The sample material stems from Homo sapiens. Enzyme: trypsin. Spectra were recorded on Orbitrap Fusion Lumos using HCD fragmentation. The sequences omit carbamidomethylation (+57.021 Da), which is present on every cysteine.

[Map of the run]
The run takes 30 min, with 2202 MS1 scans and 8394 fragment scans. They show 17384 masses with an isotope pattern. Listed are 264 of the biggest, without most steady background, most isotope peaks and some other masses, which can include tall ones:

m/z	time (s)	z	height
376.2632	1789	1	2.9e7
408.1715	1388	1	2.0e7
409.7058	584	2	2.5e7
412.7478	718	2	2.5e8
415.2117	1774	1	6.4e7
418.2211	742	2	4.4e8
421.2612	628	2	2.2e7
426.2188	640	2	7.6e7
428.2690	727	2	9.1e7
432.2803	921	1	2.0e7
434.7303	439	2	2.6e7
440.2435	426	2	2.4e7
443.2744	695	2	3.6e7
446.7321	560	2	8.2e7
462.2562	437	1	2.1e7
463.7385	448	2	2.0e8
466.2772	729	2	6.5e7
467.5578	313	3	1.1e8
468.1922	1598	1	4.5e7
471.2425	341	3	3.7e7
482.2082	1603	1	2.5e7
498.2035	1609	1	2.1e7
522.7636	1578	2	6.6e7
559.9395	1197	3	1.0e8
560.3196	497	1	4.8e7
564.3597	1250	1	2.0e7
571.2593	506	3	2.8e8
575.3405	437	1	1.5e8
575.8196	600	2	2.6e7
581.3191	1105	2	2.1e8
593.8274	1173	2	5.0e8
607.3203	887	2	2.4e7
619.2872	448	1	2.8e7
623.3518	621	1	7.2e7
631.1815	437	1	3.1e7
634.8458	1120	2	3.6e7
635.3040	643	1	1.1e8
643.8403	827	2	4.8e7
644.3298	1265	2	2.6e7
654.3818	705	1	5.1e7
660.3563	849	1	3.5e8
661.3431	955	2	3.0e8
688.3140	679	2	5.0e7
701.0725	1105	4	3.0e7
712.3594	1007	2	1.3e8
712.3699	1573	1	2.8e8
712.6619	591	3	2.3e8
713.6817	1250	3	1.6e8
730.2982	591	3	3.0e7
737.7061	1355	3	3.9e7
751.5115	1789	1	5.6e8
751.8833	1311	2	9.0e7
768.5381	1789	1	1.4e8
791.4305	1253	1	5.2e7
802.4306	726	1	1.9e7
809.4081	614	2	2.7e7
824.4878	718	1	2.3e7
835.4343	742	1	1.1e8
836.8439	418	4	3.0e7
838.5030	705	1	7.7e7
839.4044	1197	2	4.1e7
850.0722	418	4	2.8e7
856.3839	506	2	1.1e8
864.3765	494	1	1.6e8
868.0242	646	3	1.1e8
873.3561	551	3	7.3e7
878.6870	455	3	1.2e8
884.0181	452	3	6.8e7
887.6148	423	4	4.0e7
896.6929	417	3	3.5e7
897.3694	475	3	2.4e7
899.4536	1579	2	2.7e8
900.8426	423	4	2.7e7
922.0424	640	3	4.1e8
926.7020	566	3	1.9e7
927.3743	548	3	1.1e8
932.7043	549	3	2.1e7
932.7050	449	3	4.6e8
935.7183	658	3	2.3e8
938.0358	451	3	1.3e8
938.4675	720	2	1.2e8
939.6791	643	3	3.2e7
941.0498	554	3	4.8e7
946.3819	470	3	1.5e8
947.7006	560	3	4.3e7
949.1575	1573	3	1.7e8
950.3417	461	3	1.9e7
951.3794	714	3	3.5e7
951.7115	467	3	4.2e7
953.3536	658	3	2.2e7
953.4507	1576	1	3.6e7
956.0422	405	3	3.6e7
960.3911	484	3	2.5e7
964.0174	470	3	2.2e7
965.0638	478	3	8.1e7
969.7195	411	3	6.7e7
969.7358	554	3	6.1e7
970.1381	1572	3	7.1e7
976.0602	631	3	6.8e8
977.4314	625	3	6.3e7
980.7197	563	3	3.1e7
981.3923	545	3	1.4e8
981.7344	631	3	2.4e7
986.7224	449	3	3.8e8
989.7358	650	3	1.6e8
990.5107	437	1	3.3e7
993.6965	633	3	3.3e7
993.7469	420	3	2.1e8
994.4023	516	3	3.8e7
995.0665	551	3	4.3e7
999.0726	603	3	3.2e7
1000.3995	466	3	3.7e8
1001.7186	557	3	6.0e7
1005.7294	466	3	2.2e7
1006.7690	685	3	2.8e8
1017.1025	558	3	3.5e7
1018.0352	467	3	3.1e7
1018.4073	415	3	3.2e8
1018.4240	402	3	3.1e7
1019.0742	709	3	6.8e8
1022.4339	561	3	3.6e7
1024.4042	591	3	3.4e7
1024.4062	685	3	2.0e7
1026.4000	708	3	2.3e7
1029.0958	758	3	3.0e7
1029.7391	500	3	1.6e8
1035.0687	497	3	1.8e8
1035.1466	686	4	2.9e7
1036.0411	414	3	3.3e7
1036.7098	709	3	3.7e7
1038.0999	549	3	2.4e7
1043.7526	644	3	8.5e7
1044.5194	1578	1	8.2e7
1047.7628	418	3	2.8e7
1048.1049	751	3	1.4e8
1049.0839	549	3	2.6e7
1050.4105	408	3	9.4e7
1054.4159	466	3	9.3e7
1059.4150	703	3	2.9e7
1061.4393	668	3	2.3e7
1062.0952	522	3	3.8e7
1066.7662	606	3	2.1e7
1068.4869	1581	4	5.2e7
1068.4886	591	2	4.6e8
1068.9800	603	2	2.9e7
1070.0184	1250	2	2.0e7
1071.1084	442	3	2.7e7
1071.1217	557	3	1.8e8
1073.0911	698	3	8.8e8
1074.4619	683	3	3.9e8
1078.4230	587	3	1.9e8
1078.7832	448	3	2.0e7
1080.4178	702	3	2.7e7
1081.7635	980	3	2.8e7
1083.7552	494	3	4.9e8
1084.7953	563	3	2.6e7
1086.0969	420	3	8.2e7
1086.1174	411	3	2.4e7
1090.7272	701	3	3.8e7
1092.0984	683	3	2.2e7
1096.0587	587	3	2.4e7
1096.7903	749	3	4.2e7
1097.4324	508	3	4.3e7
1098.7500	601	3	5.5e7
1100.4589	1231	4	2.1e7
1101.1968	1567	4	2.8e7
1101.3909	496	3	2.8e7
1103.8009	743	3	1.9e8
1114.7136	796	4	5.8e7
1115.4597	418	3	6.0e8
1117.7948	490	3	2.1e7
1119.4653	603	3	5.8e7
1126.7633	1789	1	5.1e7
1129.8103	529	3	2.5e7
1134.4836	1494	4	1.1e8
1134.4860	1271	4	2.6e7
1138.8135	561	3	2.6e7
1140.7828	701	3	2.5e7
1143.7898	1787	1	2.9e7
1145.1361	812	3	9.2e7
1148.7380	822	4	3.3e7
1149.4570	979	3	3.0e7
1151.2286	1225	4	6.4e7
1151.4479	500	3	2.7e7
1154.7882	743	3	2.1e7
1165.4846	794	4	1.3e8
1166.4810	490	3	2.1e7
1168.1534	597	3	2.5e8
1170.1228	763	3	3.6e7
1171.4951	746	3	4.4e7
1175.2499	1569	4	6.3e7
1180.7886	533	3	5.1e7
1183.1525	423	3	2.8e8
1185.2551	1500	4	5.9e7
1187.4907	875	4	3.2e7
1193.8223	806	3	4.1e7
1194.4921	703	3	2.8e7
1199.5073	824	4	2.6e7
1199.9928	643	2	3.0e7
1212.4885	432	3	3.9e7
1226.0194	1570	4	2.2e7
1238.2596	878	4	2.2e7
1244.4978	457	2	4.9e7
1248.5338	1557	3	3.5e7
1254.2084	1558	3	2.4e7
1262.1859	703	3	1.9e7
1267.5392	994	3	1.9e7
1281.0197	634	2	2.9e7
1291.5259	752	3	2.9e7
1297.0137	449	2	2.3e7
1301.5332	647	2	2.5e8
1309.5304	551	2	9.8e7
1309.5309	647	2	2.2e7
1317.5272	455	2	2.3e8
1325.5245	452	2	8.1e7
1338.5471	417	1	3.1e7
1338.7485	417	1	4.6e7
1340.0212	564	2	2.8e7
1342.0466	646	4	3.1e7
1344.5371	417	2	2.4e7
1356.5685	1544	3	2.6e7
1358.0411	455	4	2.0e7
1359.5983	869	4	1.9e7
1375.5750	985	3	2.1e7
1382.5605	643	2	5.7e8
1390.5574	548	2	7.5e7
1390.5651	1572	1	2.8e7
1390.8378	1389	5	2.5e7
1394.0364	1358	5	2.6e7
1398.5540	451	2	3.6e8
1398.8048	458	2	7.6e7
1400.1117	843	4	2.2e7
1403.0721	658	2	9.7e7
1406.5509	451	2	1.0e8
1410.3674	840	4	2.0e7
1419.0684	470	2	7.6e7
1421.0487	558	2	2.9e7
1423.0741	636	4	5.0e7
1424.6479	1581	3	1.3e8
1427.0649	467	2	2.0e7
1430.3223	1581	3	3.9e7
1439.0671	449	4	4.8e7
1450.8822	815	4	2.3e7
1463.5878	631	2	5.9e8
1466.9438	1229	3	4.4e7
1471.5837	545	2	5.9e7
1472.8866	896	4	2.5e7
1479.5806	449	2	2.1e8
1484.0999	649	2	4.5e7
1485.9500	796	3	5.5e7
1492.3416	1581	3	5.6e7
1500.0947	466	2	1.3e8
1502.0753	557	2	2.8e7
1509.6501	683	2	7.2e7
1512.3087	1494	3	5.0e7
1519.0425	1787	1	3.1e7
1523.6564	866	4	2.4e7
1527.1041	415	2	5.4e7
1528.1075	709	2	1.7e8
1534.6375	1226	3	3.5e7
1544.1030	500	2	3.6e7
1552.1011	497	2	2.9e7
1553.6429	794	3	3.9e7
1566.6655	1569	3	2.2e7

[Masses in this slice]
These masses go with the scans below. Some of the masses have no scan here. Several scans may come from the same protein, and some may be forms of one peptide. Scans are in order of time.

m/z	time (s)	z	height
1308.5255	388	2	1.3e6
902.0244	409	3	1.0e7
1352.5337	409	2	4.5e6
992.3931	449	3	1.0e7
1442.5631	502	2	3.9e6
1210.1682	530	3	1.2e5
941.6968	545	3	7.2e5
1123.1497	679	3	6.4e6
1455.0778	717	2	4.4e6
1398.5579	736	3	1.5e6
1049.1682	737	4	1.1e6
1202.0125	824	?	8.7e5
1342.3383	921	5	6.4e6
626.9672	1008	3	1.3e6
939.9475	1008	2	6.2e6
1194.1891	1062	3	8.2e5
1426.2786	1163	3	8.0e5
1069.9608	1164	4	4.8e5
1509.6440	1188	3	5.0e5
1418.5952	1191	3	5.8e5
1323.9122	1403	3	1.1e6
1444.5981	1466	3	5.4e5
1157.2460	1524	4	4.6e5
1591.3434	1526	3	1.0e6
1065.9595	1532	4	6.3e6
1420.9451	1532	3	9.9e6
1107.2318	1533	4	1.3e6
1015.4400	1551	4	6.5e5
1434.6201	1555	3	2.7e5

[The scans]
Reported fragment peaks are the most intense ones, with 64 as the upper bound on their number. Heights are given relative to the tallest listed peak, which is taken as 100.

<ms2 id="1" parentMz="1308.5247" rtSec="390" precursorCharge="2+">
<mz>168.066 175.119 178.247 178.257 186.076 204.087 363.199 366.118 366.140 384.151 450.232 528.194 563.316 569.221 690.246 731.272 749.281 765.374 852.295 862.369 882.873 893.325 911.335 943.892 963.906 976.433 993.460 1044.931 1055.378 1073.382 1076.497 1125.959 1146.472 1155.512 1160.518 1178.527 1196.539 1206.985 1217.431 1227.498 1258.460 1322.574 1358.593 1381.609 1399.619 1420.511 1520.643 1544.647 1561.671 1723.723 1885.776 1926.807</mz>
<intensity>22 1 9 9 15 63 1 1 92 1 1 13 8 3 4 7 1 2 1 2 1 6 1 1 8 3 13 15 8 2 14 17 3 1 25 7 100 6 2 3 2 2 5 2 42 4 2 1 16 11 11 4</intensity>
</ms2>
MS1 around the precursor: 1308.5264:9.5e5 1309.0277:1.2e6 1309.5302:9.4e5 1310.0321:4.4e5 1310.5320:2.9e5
Fragment ions: 168.066 = oxonium HexNAc-2H2O, 175.119 = y1, 186.076 = oxonium HexNAc-H2O, 204.087 = oxonium HexNAc, 363.199 = y3, 366.140 = oxonium HexHexNAc, 450.232 = y4, 528.194 = oxonium Hex2HexNAc, 563.316 = y5, 765.374 = y7, 862.369 = Y4 2+, 993.460 = Y0, 1196.539 = Y1, 1399.619 = Y2, 1561.671 = Y3, 1723.723 = Y4, 1885.776 = Y5
Match: N(+1622.58)NSDISSTR
P(correct): 90%
Next best: none close
Source protein: Immunoglobulin heavy constant mu (IGHM, P01871)

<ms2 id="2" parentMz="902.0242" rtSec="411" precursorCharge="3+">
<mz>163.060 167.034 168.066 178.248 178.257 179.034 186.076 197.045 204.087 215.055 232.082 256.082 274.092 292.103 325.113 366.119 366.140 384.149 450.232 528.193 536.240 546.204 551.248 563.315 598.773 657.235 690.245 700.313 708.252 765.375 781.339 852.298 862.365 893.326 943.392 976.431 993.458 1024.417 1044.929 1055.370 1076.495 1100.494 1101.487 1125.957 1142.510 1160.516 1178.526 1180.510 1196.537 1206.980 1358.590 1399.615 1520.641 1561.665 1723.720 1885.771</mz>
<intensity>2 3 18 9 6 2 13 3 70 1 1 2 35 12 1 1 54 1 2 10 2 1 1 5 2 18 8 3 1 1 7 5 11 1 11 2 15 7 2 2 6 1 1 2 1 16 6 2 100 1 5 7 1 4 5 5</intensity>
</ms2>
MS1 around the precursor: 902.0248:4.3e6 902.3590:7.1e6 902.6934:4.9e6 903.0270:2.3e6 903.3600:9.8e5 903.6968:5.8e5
Fragment ions: 168.066 = oxonium HexNAc-2H2O, 186.076 = oxonium HexNAc-H2O, 204.087 = oxonium HexNAc, 274.092 = oxonium NeuAc-H2O, 292.103 = oxonium NeuAc, 366.140 = oxonium HexHexNAc, 450.232 = y4, 528.193 = oxonium Hex2HexNAc, 563.315 = y5, 598.773 = Y1 2+, 657.235 = oxonium HexHexNAcNeuAc, 700.313 = Y2 2+, 765.375 = y7, 781.339 = Y3 2+, 862.365 = Y4 2+, 943.392 = Y5 2+, 993.458 = Y0, 1196.537 = Y1, 1399.615 = Y2, 1561.665 = Y3, 1723.720 = Y4, 1885.771 = Y5
Match: N(+1710.60)NSDISSTR
P(correct): 90%
Next best: none close
Source protein: Immunoglobulin heavy constant mu (IGHM, P01871)

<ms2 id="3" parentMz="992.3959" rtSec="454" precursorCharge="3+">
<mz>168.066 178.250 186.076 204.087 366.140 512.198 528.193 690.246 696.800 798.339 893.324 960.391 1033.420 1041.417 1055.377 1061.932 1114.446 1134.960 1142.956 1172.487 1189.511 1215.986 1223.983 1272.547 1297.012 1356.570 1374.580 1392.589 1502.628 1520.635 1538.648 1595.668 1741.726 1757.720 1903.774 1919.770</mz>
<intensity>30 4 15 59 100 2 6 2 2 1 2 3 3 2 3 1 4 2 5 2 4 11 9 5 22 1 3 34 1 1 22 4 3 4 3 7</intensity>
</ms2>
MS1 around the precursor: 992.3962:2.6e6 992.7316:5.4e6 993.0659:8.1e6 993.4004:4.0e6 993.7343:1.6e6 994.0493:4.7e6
Fragment ions: none made
Match: unidentified

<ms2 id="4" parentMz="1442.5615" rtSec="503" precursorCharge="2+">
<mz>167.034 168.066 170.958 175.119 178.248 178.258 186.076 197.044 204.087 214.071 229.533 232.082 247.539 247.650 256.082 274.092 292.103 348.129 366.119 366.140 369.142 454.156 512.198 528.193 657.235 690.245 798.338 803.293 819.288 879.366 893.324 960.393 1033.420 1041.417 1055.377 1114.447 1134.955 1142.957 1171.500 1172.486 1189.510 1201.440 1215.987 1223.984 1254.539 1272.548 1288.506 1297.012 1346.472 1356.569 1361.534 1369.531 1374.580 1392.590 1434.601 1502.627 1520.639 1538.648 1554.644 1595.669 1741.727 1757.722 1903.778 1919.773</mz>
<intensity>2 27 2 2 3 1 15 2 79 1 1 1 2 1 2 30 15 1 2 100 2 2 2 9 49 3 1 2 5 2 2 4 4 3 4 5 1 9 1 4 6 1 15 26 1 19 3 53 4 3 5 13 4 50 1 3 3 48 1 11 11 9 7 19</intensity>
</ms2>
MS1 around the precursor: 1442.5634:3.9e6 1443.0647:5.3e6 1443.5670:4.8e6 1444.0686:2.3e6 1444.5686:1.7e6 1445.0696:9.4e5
Fragment ions: none made
Match: unassigned

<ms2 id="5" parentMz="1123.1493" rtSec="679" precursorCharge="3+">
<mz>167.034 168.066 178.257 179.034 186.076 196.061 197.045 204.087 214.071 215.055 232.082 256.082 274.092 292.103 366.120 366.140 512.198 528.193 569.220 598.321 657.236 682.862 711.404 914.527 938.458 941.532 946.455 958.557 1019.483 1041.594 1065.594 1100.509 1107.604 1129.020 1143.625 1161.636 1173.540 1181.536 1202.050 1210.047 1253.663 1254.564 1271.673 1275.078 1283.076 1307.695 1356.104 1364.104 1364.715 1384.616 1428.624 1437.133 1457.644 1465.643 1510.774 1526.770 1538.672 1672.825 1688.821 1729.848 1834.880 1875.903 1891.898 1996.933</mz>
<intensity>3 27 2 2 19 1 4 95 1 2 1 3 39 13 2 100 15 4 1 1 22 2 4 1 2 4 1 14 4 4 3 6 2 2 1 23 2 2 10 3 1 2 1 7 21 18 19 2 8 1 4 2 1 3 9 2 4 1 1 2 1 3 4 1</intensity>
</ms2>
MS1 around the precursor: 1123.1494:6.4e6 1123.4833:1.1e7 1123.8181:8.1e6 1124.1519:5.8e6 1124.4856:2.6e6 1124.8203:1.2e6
Fragment ions: 168.066 = oxonium HexNAc-2H2O, 186.076 = oxonium HexNAc-H2O, 204.087 = oxonium HexNAc, 274.092 = oxonium NeuAc-H2O, 292.103 = oxonium NeuAc, 366.140 = oxonium HexHexNAc, 512.198 = oxonium HexHexNAcFuc, 528.193 = oxonium Hex2HexNAc, 598.321 = b6, 657.236 = oxonium HexHexNAcNeuAc, 682.862 = Y2 2+, 711.404 = b7, 958.557 = Y0, 1161.636 = Y1, 1307.695 = Y1+Fuc, 1364.715 = Y2, 1510.774 = Y2+Fuc, 1526.770 = Y3, 1688.821 = Y4
Match: TPLTANITK with an N-glycan of about 2409 Da, composition not settled
P(correct): 90%
Next best: none close
Source protein: Immunoglobulin alpha-2 heavy chain (P0DOX2) (or a close relative)

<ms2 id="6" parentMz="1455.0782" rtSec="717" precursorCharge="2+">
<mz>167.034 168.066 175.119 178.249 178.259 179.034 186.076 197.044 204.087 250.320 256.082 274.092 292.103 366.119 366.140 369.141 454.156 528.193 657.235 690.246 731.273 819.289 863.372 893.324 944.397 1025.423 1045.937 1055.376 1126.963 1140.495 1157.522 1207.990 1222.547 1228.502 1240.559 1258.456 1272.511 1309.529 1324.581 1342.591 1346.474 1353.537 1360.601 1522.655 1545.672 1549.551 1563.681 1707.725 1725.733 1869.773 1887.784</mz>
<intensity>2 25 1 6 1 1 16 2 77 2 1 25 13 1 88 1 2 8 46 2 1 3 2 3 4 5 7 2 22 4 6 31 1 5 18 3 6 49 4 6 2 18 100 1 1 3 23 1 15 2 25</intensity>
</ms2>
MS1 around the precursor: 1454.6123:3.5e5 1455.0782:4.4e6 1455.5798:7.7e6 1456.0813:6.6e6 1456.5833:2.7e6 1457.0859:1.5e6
Fragment ions: none made
Match: unidentified

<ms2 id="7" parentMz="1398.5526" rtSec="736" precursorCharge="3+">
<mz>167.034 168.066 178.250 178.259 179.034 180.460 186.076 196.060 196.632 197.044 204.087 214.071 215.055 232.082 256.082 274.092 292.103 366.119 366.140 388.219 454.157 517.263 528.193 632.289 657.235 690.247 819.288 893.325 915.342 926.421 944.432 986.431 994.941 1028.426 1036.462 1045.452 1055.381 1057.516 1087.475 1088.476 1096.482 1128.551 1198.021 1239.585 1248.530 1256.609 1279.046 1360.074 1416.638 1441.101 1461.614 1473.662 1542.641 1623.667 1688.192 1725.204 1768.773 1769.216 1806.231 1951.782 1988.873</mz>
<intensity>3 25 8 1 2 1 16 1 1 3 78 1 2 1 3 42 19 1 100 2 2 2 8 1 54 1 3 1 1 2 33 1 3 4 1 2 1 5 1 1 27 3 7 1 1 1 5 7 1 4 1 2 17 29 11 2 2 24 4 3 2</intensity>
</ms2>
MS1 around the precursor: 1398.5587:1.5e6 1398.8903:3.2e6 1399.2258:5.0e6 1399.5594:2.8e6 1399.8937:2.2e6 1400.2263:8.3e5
Fragment ions: 168.066 = oxonium HexNAc-2H2O, 186.076 = oxonium HexNAc-H2O, 204.087 = oxonium HexNAc, 274.092 = oxonium NeuAc-H2O, 292.103 = oxonium NeuAc, 366.140 = oxonium HexHexNAc, 388.219 = y4, 517.263 = y5, 528.193 = oxonium Hex2HexNAc, 632.289 = y6, 657.235 = oxonium HexHexNAcNeuAc, 915.342 = b8-NH3, 926.421 = y9-H2O, 944.432 = y9, 994.941 = Y0 2+, 1028.426 = b9-NH3, 1045.452 = b9, 1057.516 = y10, 1096.482 = Y1 2+, 1128.551 = y11, 1198.021 = Y2 2+, 1239.585 = y12-NH3, 1256.609 = y12, 1279.046 = Y3 2+, 1360.074 = Y4 2+, 1416.638 = y13, 1441.101 = Y5 2+, 1473.662 = y14, 1988.873 = Y0
Match: WN(+2204.77)NTGCQALPSQDEGPSK
P(correct): 90%
Next best: none close
Source protein: Polymeric immunoglobulin receptor (PIGR, P01833)

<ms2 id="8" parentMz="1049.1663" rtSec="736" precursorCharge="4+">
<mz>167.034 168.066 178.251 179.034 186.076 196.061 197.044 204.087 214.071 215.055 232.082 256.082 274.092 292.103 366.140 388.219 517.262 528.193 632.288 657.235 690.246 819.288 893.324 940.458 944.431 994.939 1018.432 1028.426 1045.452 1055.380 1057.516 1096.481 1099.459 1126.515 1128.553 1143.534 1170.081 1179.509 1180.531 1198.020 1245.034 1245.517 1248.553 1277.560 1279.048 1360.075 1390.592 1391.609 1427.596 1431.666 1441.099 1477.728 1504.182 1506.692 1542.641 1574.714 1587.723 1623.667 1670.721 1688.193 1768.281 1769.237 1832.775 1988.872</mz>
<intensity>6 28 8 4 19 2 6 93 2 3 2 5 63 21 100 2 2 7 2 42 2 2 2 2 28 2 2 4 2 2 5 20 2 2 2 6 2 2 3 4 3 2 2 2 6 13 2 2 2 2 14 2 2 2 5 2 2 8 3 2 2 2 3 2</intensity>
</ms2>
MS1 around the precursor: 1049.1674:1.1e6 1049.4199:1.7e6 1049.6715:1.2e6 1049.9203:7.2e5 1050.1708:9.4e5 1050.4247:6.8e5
Fragment ions: 168.066 = oxonium HexNAc-2H2O, 186.076 = oxonium HexNAc-H2O, 204.087 = oxonium HexNAc, 274.092 = oxonium NeuAc-H2O, 292.103 = oxonium NeuAc, 366.140 = oxonium HexHexNAc, 388.219 = y4, 517.262 = y5, 528.193 = oxonium Hex2HexNAc, 632.288 = y6, 657.235 = oxonium HexHexNAcNeuAc, 944.431 = y9, 994.939 = Y0 2+, 1028.426 = b9-NH3, 1045.452 = b9, 1057.516 = y10, 1096.481 = Y1 2+, 1128.553 = y11, 1198.020 = Y2 2+, 1279.048 = Y3 2+, 1360.075 = Y4 2+, 1441.099 = Y5 2+, 1574.714 = y15, 1988.872 = Y0
Match: WN(+2204.77)NTGCQALPSQDEGPSK
P(correct): 90%
Next best: none close
Source protein: Polymeric immunoglobulin receptor (PIGR, P01833)

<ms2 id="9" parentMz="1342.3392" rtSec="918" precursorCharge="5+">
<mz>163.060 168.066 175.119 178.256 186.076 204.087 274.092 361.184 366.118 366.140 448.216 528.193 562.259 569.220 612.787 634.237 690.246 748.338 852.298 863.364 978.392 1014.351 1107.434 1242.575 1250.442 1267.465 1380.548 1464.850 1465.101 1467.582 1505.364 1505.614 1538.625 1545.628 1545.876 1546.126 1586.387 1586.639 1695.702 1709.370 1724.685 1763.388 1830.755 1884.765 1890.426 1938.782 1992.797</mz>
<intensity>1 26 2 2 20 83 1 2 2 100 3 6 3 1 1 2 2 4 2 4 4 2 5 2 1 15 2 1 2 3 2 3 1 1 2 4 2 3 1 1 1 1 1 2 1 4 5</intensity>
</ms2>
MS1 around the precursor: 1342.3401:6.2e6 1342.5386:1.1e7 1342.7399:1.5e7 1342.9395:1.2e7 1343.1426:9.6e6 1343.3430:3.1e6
Fragment ions: none made
Match: not identified

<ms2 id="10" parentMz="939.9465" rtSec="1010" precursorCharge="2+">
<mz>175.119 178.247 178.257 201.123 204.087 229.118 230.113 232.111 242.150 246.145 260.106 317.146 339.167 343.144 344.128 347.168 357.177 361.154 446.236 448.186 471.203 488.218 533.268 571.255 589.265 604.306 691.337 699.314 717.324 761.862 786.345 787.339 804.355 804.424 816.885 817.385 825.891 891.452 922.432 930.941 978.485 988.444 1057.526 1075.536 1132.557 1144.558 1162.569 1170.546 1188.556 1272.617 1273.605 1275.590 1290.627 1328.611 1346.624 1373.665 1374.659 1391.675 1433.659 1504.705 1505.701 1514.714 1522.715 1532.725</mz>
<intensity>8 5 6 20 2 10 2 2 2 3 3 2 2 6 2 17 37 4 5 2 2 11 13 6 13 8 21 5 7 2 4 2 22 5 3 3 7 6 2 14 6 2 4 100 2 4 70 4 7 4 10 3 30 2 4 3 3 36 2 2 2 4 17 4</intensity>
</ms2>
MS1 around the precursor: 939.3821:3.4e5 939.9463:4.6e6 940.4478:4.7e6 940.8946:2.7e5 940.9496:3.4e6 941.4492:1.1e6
Fragment ions: 175.119 = y1, 201.123 = a2, 229.118 = b2, 230.113 = internal-TQ, 232.111 = internal-QM-CO, 242.150 = internal-IQ, 260.106 = internal-QM, 317.146 = internal-TQS, 339.167 = b3-H2O, 343.144 = internal-QMT-H2O, 347.168 = y3, 357.177 = b3, 361.154 = internal-QMT, 446.236 = y4, 448.186 = internal-MTQS, 488.218 = b4, 533.268 = y5, 571.255 = b5-H2O, 589.265 = b5, 604.306 = y6, 691.337 = y7, 699.314 = b6-H2O, 717.324 = b6, 761.862 = y15 2+, 786.345 = b7-H2O, 804.355 = b7, 804.424 = y8, 816.885 = y16-H2O 2+, 817.385 = y16-NH3 2+, 825.891 = y16 2+, 891.452 = y9, 930.941 = precursor-H2O 2+, 978.485 = y10, 988.444 = b9, 1057.526 = y11-H2O, 1075.536 = y11, 1144.558 = y12-H2O, 1162.569 = y12, 1170.546 = b11-H2O, 1188.556 = b11, 1272.617 = y13-H2O, 1273.605 = y13-NH3, 1275.590 = b12, 1290.627 = y13, 1328.611 = b13-H2O, 1346.624 = b13, 1373.665 = y14-H2O, 1374.659 = y14-NH3, 1391.675 = y14, 1433.659 = b14, 1504.705 = y15-H2O, 1505.701 = y15-NH3, 1514.714 = b15-H2O, 1522.715 = y15, 1532.725 = b15
Match: DIQMTQSPSSLSASVGDR
P(correct): 99%
Next best: none close
Source protein: Immunoglobulin kappa variable 1-39 (IGKV1-39, P01597) (or a close relative)

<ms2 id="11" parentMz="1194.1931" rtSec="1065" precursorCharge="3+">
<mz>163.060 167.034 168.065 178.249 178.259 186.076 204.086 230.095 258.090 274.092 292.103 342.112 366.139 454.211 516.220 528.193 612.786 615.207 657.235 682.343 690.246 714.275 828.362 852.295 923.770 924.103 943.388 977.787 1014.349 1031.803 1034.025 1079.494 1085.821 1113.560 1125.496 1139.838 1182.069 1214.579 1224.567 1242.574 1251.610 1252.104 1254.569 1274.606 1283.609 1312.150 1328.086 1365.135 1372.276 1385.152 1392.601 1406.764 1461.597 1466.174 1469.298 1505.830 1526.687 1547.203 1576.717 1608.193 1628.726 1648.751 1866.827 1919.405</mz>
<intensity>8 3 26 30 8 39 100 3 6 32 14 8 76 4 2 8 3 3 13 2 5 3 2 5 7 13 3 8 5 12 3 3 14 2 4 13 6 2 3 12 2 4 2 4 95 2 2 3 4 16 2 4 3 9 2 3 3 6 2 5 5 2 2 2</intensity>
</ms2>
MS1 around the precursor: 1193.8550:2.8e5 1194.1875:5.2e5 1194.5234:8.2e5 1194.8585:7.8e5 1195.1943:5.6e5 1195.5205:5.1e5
Fragment ions: none made
Match: unknown

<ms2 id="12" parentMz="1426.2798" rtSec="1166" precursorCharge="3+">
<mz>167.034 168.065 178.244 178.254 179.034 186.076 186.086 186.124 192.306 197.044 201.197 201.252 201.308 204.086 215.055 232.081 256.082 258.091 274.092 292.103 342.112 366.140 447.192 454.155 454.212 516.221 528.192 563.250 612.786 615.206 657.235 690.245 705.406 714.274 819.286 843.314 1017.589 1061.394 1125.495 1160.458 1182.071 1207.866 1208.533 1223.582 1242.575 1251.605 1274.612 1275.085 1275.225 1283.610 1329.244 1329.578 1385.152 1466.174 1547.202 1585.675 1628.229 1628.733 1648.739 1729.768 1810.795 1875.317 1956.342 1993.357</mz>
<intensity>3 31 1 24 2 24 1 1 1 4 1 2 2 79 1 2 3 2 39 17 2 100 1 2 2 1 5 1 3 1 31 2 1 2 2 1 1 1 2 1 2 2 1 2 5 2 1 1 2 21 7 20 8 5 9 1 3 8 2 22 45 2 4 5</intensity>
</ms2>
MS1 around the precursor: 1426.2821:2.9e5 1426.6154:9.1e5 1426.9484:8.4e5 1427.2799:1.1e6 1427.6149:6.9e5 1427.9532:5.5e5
Fragment ions: 168.065 = oxonium HexNAc-2H2O, 186.076 = oxonium HexNAc-H2O, 186.124 = internal-GK, 204.086 = oxonium HexNAc, 274.092 = oxonium NeuAc-H2O, 292.103 = oxonium NeuAc, 342.112 = y2, 366.140 = oxonium HexHexNAc, 447.192 = internal-VM(+15.99)AE, 528.192 = oxonium Hex2HexNAc, 615.206 = y5, 657.235 = oxonium HexHexNAcNeuAc, 705.406 = b7, 714.274 = y6, 843.314 = y7, 1017.589 = b10, 1061.394 = y9, 1160.458 = y10, 1182.071 = Y0 2+, 1283.610 = Y1 2+, 1385.152 = Y2 2+, 1466.174 = Y3 2+, 1547.202 = Y4 2+, 1628.229 = Y5 2+, 1628.733 = Y5 2+ M+1
Match: LAGKPTHVN(+1913.68)VSVVM(+15.99)AEVDGTCY
P(correct): 90%
Next best: none close
Source protein: Isoform 1 of Immunoglobulin heavy constant alpha 1 (IGHA1, P01876-1)

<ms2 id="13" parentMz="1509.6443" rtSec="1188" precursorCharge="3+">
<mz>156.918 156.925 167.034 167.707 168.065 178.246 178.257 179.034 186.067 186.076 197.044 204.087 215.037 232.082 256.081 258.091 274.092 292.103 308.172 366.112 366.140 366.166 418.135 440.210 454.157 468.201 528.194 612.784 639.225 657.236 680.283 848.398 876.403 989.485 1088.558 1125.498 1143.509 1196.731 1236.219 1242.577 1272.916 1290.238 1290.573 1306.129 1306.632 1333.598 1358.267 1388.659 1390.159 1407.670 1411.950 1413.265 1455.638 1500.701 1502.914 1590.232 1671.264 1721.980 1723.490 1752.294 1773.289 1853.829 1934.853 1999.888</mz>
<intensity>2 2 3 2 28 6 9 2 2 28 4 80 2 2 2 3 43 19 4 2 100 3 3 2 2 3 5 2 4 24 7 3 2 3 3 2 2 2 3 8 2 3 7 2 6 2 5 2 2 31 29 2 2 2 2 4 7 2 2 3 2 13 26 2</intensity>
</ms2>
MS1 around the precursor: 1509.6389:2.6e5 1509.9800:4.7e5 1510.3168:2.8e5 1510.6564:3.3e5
Fragment ions: 168.065 = oxonium HexNAc-2H2O, 186.076 = oxonium HexNAc-H2O, 204.087 = oxonium HexNAc, 258.091 = internal-CP, 274.092 = oxonium NeuAc-H2O, 292.103 = oxonium NeuAc, 308.172 = b3, 366.140 = oxonium HexHexNAc, 440.210 = a4, 468.201 = b4, 528.194 = oxonium Hex2HexNAc, 657.236 = oxonium HexHexNAcNeuAc, 680.283 = b6, 876.403 = b8, 989.485 = b9, 1088.558 = b10, 1242.577 = b12-NH3, 1306.129 = Y0 2+, 1306.632 = Y0 2+ M+1, 1388.659 = b13, 1407.670 = Y1 2+, 1590.232 = Y3 2+, 1671.264 = Y4 2+, 1752.294 = Y5 2+, 1853.829 = b18
Match: LGHCPDPVLVNGEFSSSGPVN(+1913.68)VSDK selected as M+2
P(correct): 90%
Next best: none close
Source protein: C4b-binding protein beta chain (C4BPB, P20851)

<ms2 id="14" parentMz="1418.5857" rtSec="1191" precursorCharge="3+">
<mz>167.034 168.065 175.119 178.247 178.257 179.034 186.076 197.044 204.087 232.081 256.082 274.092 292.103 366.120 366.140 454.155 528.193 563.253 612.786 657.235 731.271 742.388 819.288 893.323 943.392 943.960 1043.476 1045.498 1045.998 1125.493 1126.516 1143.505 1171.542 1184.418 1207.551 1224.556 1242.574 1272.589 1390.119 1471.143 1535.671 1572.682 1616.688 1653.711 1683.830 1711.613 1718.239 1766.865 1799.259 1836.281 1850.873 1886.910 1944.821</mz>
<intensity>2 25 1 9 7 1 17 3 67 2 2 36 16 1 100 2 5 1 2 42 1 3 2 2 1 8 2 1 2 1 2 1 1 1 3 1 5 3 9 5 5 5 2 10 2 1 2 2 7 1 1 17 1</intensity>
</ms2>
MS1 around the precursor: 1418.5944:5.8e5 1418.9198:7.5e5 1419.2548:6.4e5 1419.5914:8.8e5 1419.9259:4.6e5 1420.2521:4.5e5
Fragment ions: 168.065 = oxonium HexNAc-2H2O, 175.119 = y1, 186.076 = oxonium HexNAc-H2O, 204.087 = oxonium HexNAc, 274.092 = oxonium NeuAc-H2O, 292.103 = oxonium NeuAc, 366.140 = oxonium HexHexNAc, 528.193 = oxonium Hex2HexNAc, 657.235 = oxonium HexHexNAcNeuAc, 742.388 = y5, 943.960 = Y1 2+, 1043.476 = y8, 1045.498 = Y2 2+, 1045.998 = Y2 2+ M+1, 1126.516 = Y3 2+, 1171.542 = y9, 1207.551 = Y4 2+, 1272.589 = y10, 1683.830 = Y0, 1886.910 = Y1
Match: LAN(+2569.90)LTQGEDQYYLR
P(correct): 90%
Next best: none close
Source protein: Clusterin (CLU, P10909)

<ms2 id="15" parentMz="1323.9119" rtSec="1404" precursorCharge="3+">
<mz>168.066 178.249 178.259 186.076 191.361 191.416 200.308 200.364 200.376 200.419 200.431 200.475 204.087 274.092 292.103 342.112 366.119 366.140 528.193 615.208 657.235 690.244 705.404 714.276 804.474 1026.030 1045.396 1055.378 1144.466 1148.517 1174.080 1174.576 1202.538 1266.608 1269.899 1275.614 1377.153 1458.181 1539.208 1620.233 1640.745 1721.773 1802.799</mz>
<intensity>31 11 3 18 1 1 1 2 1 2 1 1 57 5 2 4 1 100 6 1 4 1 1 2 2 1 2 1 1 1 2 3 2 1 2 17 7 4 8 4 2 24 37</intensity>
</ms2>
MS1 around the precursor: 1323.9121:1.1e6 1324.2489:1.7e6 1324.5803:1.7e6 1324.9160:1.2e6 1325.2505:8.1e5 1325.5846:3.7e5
Fragment ions: 168.066 = oxonium HexNAc-2H2O, 186.076 = oxonium HexNAc-H2O, 204.087 = oxonium HexNAc, 342.112 = y2, 366.140 = oxonium HexHexNAc, 528.193 = oxonium Hex2HexNAc, 615.208 = y5, 705.404 = b7, 714.276 = y6, 804.474 = b8, 1045.396 = y9, 1144.466 = y10, 1174.080 = Y0 2+, 1174.576 = Y0 2+ M+1, 1275.614 = Y1 2+, 1377.153 = Y2 2+, 1458.181 = Y3 2+, 1539.208 = Y4 2+, 1620.233 = Y5 2+
Match: LAGKPTHVNVSVVMAEVDGTCY carrying about 1623 Da of N-glycan of unsettled composition
P(correct): 90%
Next best: none close
Source protein: Isoform 1 of Immunoglobulin heavy constant alpha 1 (IGHA1, P01876-1)

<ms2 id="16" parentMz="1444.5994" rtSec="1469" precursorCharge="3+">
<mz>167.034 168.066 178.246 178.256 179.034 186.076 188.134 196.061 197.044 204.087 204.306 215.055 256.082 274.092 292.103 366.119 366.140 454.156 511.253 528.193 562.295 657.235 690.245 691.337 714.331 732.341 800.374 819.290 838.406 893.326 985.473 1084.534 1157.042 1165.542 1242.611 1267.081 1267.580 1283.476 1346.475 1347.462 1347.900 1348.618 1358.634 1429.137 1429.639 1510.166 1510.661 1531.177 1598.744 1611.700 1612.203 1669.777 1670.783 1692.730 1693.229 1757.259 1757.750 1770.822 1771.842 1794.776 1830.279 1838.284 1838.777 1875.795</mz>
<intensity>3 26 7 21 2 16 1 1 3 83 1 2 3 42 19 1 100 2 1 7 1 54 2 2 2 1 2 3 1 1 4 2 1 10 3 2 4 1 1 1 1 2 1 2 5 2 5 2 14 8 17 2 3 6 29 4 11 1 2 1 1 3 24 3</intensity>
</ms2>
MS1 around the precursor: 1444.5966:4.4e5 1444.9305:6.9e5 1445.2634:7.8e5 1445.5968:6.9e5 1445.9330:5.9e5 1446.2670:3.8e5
Fragment ions: 168.066 = oxonium HexNAc-2H2O, 186.076 = oxonium HexNAc-H2O, 204.087 = oxonium HexNAc, 274.092 = oxonium NeuAc-H2O, 292.103 = oxonium NeuAc, 366.140 = oxonium HexHexNAc, 511.253 = b5-H2O, 528.193 = oxonium Hex2HexNAc, 562.295 = y5, 657.235 = oxonium HexHexNAcNeuAc, 691.337 = y6, 714.331 = y13-NH3 2+, 838.406 = y7, 985.473 = y8, 1084.534 = y9, 1165.542 = Y1 2+, 1242.611 = y11, 1267.081 = Y2 2+, 1267.580 = Y2 2+ M+1, 1429.137 = Y4 2+, 1429.639 = Y4 2+ M+1, 1510.166 = Y5 2+, 1510.661 = Y5 2+ M+1, 1598.744 = y15, 1669.777 = y16, 1670.783 = y16 M+1, 1770.822 = y17
Match: EN(+2204.77)LTAPGSDSAVFFEQGTTR
P(correct): 90%
Next best: none close
Source protein: Ceruloplasmin (CP, P00450)

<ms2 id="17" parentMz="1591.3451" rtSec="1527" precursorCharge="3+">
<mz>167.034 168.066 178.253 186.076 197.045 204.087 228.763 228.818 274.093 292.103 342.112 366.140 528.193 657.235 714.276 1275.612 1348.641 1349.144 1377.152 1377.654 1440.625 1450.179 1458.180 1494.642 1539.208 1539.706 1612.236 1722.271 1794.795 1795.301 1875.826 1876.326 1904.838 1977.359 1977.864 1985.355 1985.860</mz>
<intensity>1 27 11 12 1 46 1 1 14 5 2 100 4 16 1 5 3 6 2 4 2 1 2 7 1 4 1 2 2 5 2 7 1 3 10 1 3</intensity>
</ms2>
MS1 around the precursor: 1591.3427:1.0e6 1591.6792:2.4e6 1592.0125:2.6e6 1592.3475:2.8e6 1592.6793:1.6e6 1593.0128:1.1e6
Fragment ions: none made
Match: unassigned

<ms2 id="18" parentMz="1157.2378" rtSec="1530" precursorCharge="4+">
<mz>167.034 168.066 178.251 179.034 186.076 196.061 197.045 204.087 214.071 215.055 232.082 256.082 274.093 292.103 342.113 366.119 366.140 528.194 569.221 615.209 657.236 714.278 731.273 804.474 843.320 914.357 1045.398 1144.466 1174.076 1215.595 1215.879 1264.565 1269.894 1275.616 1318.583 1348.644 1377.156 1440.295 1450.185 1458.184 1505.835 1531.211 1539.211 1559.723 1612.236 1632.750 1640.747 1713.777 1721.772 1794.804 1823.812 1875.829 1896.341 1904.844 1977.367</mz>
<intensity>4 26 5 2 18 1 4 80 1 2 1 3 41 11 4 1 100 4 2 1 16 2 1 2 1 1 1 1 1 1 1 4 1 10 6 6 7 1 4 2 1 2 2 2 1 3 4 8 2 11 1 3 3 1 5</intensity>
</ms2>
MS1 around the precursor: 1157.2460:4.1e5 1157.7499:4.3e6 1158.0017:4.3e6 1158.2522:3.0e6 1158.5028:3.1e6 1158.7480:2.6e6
Fragment ions: 168.066 = oxonium HexNAc-2H2O, 186.076 = oxonium HexNAc-H2O, 204.087 = oxonium HexNAc, 274.093 = oxonium NeuAc-H2O, 292.103 = oxonium NeuAc, 342.113 = y2, 366.140 = oxonium HexHexNAc, 528.194 = oxonium Hex2HexNAc, 615.209 = y5, 657.236 = oxonium HexHexNAcNeuAc, 714.278 = y6, 804.474 = b8, 843.320 = y7, 914.357 = y8, 1045.398 = y9, 1144.466 = y10, 1174.076 = Y0 2+, 1275.616 = Y1 2+, 1377.156 = Y2 2+, 1458.184 = Y3 2+, 1539.211 = Y4 2+
Match: LAGKPTHVNVSVVMAEVDGTCY, glycosylated (about 2279 Da of glycan, composition uncertain)
P(correct): 90%
Next best: none close
Source protein: Isoform 1 of Immunoglobulin heavy constant alpha 1 (IGHA1, P01876-1)

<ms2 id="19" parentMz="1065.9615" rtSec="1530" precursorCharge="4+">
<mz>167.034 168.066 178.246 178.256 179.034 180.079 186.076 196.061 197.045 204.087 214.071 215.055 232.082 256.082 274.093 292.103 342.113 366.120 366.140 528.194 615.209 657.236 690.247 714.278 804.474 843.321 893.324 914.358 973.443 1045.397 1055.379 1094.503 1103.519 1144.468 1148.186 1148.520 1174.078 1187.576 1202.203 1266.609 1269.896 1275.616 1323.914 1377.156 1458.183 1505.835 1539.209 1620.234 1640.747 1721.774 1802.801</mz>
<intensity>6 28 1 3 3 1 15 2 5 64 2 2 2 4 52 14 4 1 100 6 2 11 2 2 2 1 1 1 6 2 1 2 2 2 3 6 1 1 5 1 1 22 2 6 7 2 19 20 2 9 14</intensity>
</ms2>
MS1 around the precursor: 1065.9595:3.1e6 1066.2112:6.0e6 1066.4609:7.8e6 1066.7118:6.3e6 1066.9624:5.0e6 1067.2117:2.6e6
Fragment ions: 168.066 = oxonium HexNAc-2H2O, 186.076 = oxonium HexNAc-H2O, 204.087 = oxonium HexNAc, 274.093 = oxonium NeuAc-H2O, 292.103 = oxonium NeuAc, 342.113 = y2, 366.140 = oxonium HexHexNAc, 528.194 = oxonium Hex2HexNAc, 615.209 = y5, 657.236 = oxonium HexHexNAcNeuAc, 714.278 = y6, 804.474 = b8, 843.321 = y7, 914.358 = y8, 1045.397 = y9, 1144.468 = y10, 1174.078 = Y0 2+, 1275.616 = Y1 2+, 1377.156 = Y2 2+, 1458.183 = Y3 2+, 1539.209 = Y4 2+, 1620.234 = Y5 2+
Match: LAGKPTHVN(+1913.68)VSVVMAEVDGTCY
P(correct): 90%
Next best: none close
Source protein: Isoform 1 of Immunoglobulin heavy constant alpha 1 (IGHA1, P01876-1)

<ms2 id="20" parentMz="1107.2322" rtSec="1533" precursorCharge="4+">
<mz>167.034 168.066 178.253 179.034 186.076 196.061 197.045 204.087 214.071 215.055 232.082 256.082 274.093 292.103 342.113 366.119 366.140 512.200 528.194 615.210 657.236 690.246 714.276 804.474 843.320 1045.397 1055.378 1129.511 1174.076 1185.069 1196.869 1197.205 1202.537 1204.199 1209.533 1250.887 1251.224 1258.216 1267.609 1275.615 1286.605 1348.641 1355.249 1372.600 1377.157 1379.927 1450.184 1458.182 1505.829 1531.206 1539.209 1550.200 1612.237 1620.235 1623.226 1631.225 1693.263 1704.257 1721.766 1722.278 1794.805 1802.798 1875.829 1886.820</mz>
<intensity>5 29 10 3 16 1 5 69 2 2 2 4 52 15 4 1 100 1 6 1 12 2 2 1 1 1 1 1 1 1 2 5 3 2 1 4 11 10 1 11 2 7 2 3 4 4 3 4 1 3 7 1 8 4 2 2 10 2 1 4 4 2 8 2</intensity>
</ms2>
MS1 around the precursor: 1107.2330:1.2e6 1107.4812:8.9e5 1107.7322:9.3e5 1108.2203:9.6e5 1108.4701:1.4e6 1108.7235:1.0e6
Fragment ions: 168.066 = oxonium HexNAc-2H2O, 186.076 = oxonium HexNAc-H2O, 204.087 = oxonium HexNAc, 342.113 = y2, 366.140 = oxonium HexHexNAc, 512.200 = oxonium HexHexNAcFuc, 528.194 = oxonium Hex2HexNAc, 615.210 = y5, 714.276 = y6, 804.474 = b8, 843.320 = y7, 1045.397 = y9, 1174.076 = Y0 2+, 1275.615 = Y1 2+, 1348.641 = Y1+Fuc 2+, 1377.157 = Y2 2+, 1450.184 = Y2+Fuc 2+, 1458.182 = Y3 2+, 1539.209 = Y4 2+, 1620.235 = Y5 2+
Match: LAGKPTHVNVSVVMAEVDGTCY with an N-glycan of about 2077 Da, composition not settled, taking the precursor as the M+2 isotope peak
P(correct): 90%
Next best: none close
Source protein: Isoform 1 of Immunoglobulin heavy constant alpha 1 (IGHA1, P01876-1)

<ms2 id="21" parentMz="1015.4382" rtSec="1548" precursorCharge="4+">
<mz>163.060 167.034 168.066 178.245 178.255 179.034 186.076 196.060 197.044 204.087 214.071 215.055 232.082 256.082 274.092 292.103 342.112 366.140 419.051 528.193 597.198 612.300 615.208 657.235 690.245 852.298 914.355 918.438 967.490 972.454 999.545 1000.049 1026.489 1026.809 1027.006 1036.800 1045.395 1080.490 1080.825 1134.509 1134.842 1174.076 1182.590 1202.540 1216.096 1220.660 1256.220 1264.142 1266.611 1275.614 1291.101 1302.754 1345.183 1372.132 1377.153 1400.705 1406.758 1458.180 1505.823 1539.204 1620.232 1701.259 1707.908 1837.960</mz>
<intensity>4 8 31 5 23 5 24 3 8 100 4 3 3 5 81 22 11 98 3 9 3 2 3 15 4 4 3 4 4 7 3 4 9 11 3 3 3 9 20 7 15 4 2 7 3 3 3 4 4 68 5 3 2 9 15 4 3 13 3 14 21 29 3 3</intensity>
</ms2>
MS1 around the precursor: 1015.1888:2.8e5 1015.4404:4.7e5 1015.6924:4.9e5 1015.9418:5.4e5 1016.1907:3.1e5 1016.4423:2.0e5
Fragment ions: none made
Match: no confident match

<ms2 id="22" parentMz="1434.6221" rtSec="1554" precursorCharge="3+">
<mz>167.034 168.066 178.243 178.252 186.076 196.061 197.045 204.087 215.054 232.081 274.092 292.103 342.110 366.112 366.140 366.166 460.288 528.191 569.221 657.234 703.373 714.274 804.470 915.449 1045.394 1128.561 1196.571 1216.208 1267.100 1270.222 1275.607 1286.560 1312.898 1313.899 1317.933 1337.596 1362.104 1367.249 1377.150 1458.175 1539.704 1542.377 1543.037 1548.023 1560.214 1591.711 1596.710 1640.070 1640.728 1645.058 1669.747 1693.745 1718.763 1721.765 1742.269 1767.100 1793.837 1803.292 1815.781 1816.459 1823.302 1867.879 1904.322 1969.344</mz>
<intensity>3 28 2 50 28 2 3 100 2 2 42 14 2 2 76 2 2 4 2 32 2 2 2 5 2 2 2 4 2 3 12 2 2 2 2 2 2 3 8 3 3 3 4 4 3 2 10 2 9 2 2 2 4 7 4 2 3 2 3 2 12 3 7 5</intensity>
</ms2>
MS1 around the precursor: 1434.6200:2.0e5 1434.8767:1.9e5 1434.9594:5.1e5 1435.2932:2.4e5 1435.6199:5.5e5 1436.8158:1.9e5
Fragment ions: none made
Match: no peptide assigned

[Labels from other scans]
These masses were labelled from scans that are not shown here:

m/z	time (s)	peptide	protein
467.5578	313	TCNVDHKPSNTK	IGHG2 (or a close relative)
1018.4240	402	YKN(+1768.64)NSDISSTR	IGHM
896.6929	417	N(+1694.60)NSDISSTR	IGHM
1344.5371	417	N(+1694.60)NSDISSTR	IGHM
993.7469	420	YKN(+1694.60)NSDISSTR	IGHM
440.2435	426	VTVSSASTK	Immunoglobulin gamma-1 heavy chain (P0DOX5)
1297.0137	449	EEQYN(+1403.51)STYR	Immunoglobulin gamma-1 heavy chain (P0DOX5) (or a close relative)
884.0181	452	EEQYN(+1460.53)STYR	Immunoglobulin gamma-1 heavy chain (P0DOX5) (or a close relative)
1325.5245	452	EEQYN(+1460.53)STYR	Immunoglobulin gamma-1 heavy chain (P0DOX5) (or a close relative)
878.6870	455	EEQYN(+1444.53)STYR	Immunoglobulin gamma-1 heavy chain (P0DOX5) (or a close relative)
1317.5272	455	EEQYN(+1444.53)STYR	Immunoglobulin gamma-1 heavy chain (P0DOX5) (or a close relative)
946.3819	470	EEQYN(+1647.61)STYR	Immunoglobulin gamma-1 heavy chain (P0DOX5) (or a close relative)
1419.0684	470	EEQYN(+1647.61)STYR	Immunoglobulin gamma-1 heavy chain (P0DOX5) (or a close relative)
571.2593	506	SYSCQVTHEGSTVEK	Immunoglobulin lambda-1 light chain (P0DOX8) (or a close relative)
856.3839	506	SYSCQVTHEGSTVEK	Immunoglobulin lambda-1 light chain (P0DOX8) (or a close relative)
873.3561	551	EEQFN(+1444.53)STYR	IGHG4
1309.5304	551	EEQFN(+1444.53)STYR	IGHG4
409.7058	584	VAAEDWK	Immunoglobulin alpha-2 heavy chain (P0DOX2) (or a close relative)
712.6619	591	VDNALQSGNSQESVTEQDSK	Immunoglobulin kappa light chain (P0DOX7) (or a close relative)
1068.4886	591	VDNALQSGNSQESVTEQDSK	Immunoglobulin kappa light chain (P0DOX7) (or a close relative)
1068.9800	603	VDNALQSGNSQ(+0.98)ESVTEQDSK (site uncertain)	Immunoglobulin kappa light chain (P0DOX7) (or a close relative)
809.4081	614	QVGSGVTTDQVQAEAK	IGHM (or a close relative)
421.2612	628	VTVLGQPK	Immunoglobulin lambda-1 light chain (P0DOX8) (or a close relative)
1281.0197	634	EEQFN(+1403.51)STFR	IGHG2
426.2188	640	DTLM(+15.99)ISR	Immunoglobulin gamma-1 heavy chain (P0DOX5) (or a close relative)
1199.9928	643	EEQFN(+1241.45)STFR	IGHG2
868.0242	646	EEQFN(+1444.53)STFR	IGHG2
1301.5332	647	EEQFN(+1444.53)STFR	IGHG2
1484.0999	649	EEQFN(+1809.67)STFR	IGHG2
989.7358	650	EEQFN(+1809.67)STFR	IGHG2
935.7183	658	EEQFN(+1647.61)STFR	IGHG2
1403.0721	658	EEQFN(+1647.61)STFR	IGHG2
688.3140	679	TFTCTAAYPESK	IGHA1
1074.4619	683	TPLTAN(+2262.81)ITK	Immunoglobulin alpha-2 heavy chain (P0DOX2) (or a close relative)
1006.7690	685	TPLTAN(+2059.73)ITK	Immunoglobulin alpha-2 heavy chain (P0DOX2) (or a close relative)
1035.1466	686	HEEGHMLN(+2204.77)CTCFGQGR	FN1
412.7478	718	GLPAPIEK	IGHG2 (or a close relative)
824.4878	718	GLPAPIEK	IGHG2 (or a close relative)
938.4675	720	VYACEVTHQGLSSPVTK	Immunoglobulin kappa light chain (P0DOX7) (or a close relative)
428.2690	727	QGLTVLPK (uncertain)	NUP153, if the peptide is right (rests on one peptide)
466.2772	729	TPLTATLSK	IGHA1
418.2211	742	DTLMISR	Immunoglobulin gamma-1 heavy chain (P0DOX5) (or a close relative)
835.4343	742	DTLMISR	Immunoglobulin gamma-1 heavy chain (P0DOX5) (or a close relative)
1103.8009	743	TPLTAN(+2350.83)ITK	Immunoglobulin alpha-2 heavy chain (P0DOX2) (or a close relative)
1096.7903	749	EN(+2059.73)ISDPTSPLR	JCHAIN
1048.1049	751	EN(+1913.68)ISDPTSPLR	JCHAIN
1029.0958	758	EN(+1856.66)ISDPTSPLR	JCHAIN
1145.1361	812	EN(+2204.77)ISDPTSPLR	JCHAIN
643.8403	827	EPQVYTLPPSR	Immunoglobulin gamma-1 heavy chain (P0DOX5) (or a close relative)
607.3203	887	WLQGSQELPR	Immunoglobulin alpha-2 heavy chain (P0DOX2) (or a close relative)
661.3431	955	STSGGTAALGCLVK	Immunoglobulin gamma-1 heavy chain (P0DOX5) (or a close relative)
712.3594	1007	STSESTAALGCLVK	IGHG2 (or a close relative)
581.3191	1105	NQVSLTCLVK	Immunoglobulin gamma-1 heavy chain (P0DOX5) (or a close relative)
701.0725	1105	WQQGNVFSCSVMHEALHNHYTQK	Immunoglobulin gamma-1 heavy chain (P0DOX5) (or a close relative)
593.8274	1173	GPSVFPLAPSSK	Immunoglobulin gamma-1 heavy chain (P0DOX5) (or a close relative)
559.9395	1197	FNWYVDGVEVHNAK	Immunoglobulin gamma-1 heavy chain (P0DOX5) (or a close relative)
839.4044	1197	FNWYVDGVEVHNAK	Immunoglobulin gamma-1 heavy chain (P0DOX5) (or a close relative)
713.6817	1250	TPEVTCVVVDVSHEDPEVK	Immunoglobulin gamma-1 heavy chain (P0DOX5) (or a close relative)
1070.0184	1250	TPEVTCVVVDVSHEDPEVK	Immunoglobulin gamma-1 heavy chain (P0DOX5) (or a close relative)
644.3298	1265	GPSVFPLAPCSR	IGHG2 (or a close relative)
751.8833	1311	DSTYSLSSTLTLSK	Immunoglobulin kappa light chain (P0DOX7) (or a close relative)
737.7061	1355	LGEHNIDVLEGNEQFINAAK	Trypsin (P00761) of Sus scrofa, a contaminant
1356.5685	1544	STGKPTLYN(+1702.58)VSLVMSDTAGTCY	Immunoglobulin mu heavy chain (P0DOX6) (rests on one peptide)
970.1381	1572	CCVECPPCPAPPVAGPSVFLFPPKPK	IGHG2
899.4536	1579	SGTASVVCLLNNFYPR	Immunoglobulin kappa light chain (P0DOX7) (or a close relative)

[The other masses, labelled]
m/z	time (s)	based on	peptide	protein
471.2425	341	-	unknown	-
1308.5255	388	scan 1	N(+1622.58)NSDISSTR	IGHM
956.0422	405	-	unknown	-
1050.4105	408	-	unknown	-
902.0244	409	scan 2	N(+1710.60)NSDISSTR	IGHM
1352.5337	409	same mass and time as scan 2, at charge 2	N(+1710.60)NSDISSTR	IGHM
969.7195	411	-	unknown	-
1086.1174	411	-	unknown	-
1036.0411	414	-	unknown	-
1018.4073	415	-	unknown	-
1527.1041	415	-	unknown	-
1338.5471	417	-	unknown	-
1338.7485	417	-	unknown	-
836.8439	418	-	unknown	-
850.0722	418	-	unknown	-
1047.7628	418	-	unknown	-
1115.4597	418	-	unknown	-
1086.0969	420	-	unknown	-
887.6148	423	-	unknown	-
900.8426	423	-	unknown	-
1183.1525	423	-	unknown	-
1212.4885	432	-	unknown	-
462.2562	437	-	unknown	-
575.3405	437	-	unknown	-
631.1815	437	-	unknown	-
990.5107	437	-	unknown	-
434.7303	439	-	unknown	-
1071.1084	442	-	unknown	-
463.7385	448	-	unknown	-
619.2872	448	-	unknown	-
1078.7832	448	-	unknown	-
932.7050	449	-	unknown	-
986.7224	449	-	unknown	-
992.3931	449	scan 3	unknown	-
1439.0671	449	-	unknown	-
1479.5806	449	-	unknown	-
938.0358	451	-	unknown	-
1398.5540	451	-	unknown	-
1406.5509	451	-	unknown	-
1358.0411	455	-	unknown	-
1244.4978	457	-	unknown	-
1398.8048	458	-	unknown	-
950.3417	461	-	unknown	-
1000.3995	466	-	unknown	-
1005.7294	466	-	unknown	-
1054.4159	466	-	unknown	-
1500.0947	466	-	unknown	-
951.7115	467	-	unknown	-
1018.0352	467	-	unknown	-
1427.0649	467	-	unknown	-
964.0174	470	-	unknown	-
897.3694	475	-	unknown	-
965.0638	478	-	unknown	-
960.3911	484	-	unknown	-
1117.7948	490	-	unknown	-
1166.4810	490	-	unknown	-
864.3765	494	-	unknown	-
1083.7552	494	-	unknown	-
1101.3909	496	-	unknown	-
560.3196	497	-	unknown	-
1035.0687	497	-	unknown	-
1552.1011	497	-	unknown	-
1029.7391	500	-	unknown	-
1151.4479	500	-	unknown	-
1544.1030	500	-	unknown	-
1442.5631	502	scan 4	unknown	-
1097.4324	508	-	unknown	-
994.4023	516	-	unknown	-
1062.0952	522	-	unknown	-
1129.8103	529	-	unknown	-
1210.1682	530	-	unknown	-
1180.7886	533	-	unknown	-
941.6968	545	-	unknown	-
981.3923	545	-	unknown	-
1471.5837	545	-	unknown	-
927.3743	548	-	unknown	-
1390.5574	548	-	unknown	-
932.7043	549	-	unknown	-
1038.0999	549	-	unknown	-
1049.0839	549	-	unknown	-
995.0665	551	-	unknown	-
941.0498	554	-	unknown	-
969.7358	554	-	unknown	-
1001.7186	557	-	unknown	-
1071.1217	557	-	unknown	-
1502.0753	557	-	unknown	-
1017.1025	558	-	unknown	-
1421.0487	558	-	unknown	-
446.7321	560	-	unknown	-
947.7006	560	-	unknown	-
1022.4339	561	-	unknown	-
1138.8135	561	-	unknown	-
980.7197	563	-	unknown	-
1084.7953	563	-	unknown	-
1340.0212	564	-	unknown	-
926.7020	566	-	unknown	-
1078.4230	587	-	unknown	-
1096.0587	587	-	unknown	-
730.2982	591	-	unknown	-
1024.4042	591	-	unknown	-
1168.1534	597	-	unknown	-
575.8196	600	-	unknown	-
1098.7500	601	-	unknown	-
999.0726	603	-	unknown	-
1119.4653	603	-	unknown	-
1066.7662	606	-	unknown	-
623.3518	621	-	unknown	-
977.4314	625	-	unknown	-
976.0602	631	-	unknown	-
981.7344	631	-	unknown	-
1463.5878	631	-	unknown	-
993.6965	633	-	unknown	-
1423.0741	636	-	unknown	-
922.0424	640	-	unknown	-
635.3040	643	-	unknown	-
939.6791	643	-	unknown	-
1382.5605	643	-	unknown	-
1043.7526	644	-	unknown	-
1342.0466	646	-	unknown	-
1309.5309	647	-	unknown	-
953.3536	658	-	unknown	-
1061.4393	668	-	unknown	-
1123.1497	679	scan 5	TPLTANITK, glycosylated (about 2409 Da of glycan, composition uncertain)	Immunoglobulin alpha-2 heavy chain (P0DOX2) (or a close relative)
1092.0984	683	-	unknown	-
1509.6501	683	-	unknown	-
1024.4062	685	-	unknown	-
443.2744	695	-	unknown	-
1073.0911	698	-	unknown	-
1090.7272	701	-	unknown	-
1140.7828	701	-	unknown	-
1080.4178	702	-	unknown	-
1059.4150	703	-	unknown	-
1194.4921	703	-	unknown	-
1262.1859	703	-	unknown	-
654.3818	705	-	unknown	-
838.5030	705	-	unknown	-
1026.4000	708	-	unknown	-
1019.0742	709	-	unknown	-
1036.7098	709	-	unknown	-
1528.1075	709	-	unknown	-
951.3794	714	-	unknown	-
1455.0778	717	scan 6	unknown	-
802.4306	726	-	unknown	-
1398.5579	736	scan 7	WN(+2204.77)NTGCQALPSQDEGPSK	PIGR
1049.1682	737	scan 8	WN(+2204.77)NTGCQALPSQDEGPSK	PIGR
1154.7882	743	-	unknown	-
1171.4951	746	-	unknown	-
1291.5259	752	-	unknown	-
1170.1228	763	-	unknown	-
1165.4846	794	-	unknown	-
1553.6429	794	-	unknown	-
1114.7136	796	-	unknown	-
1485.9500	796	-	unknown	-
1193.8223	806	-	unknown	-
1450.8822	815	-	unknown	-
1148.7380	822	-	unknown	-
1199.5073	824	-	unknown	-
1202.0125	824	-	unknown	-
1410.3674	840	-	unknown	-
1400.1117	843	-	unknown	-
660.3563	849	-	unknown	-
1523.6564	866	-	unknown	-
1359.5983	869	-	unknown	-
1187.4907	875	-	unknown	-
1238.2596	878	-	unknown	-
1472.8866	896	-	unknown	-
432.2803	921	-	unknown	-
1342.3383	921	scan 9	unknown	-
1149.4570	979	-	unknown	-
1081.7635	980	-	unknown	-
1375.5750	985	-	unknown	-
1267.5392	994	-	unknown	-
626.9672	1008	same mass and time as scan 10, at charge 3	DIQMTQSPSSLSASVGDR	IGKV1-39 (or a close relative)
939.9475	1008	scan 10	DIQMTQSPSSLSASVGDR	IGKV1-39 (or a close relative)
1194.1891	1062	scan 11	unknown	-
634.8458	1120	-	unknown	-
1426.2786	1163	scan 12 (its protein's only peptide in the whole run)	LAGKPTHVN(+1913.68)VSVVM(+15.99)AEVDGTCY	IGHA1 (rests on one peptide)
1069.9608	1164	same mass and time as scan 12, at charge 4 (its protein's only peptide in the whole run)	LAGKPTHVN(+1913.68)VSVVM(+15.99)AEVDGTCY	IGHA1 (rests on one peptide)
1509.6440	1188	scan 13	LGHCPDPVLVNGEFSSSGPVN(+1913.68)VSDK selected as M+2	C4BPB
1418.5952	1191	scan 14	LAN(+2569.90)LTQGEDQYYLR	CLU
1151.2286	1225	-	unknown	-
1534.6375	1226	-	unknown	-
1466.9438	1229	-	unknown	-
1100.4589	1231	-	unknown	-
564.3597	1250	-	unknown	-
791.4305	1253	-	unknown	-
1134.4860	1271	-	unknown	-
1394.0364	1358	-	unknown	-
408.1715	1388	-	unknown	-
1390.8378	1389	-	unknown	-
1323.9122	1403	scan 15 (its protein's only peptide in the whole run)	LAGKPTHVNVSVVMAEVDGTCY carrying about 1623 Da of N-glycan of unsettled composition	IGHA1 (rests on one peptide)
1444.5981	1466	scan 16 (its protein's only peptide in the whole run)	EN(+2204.77)LTAPGSDSAVFFEQGTTR	CP (rests on one peptide)
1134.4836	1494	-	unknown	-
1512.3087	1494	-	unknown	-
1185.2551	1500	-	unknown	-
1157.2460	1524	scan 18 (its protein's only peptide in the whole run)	LAGKPTHVNVSVVMAEVDGTCY with an N-glycan of about 2279 Da, composition not settled	IGHA1 (rests on one peptide)
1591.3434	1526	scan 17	unknown	-
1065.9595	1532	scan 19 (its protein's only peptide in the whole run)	LAGKPTHVN(+1913.68)VSVVMAEVDGTCY	IGHA1 (rests on one peptide)
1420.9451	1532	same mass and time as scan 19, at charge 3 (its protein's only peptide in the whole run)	LAGKPTHVN(+1913.68)VSVVMAEVDGTCY	IGHA1 (rests on one peptide)
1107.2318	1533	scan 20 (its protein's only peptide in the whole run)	LAGKPTHVNVSVVMAEVDGTCY, glycosylated (about 2077 Da of glycan, composition uncertain), taking the precursor as the M+2 isotope peak	IGHA1 (rests on one peptide)
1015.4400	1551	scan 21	unknown	-
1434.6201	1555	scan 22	unknown	-
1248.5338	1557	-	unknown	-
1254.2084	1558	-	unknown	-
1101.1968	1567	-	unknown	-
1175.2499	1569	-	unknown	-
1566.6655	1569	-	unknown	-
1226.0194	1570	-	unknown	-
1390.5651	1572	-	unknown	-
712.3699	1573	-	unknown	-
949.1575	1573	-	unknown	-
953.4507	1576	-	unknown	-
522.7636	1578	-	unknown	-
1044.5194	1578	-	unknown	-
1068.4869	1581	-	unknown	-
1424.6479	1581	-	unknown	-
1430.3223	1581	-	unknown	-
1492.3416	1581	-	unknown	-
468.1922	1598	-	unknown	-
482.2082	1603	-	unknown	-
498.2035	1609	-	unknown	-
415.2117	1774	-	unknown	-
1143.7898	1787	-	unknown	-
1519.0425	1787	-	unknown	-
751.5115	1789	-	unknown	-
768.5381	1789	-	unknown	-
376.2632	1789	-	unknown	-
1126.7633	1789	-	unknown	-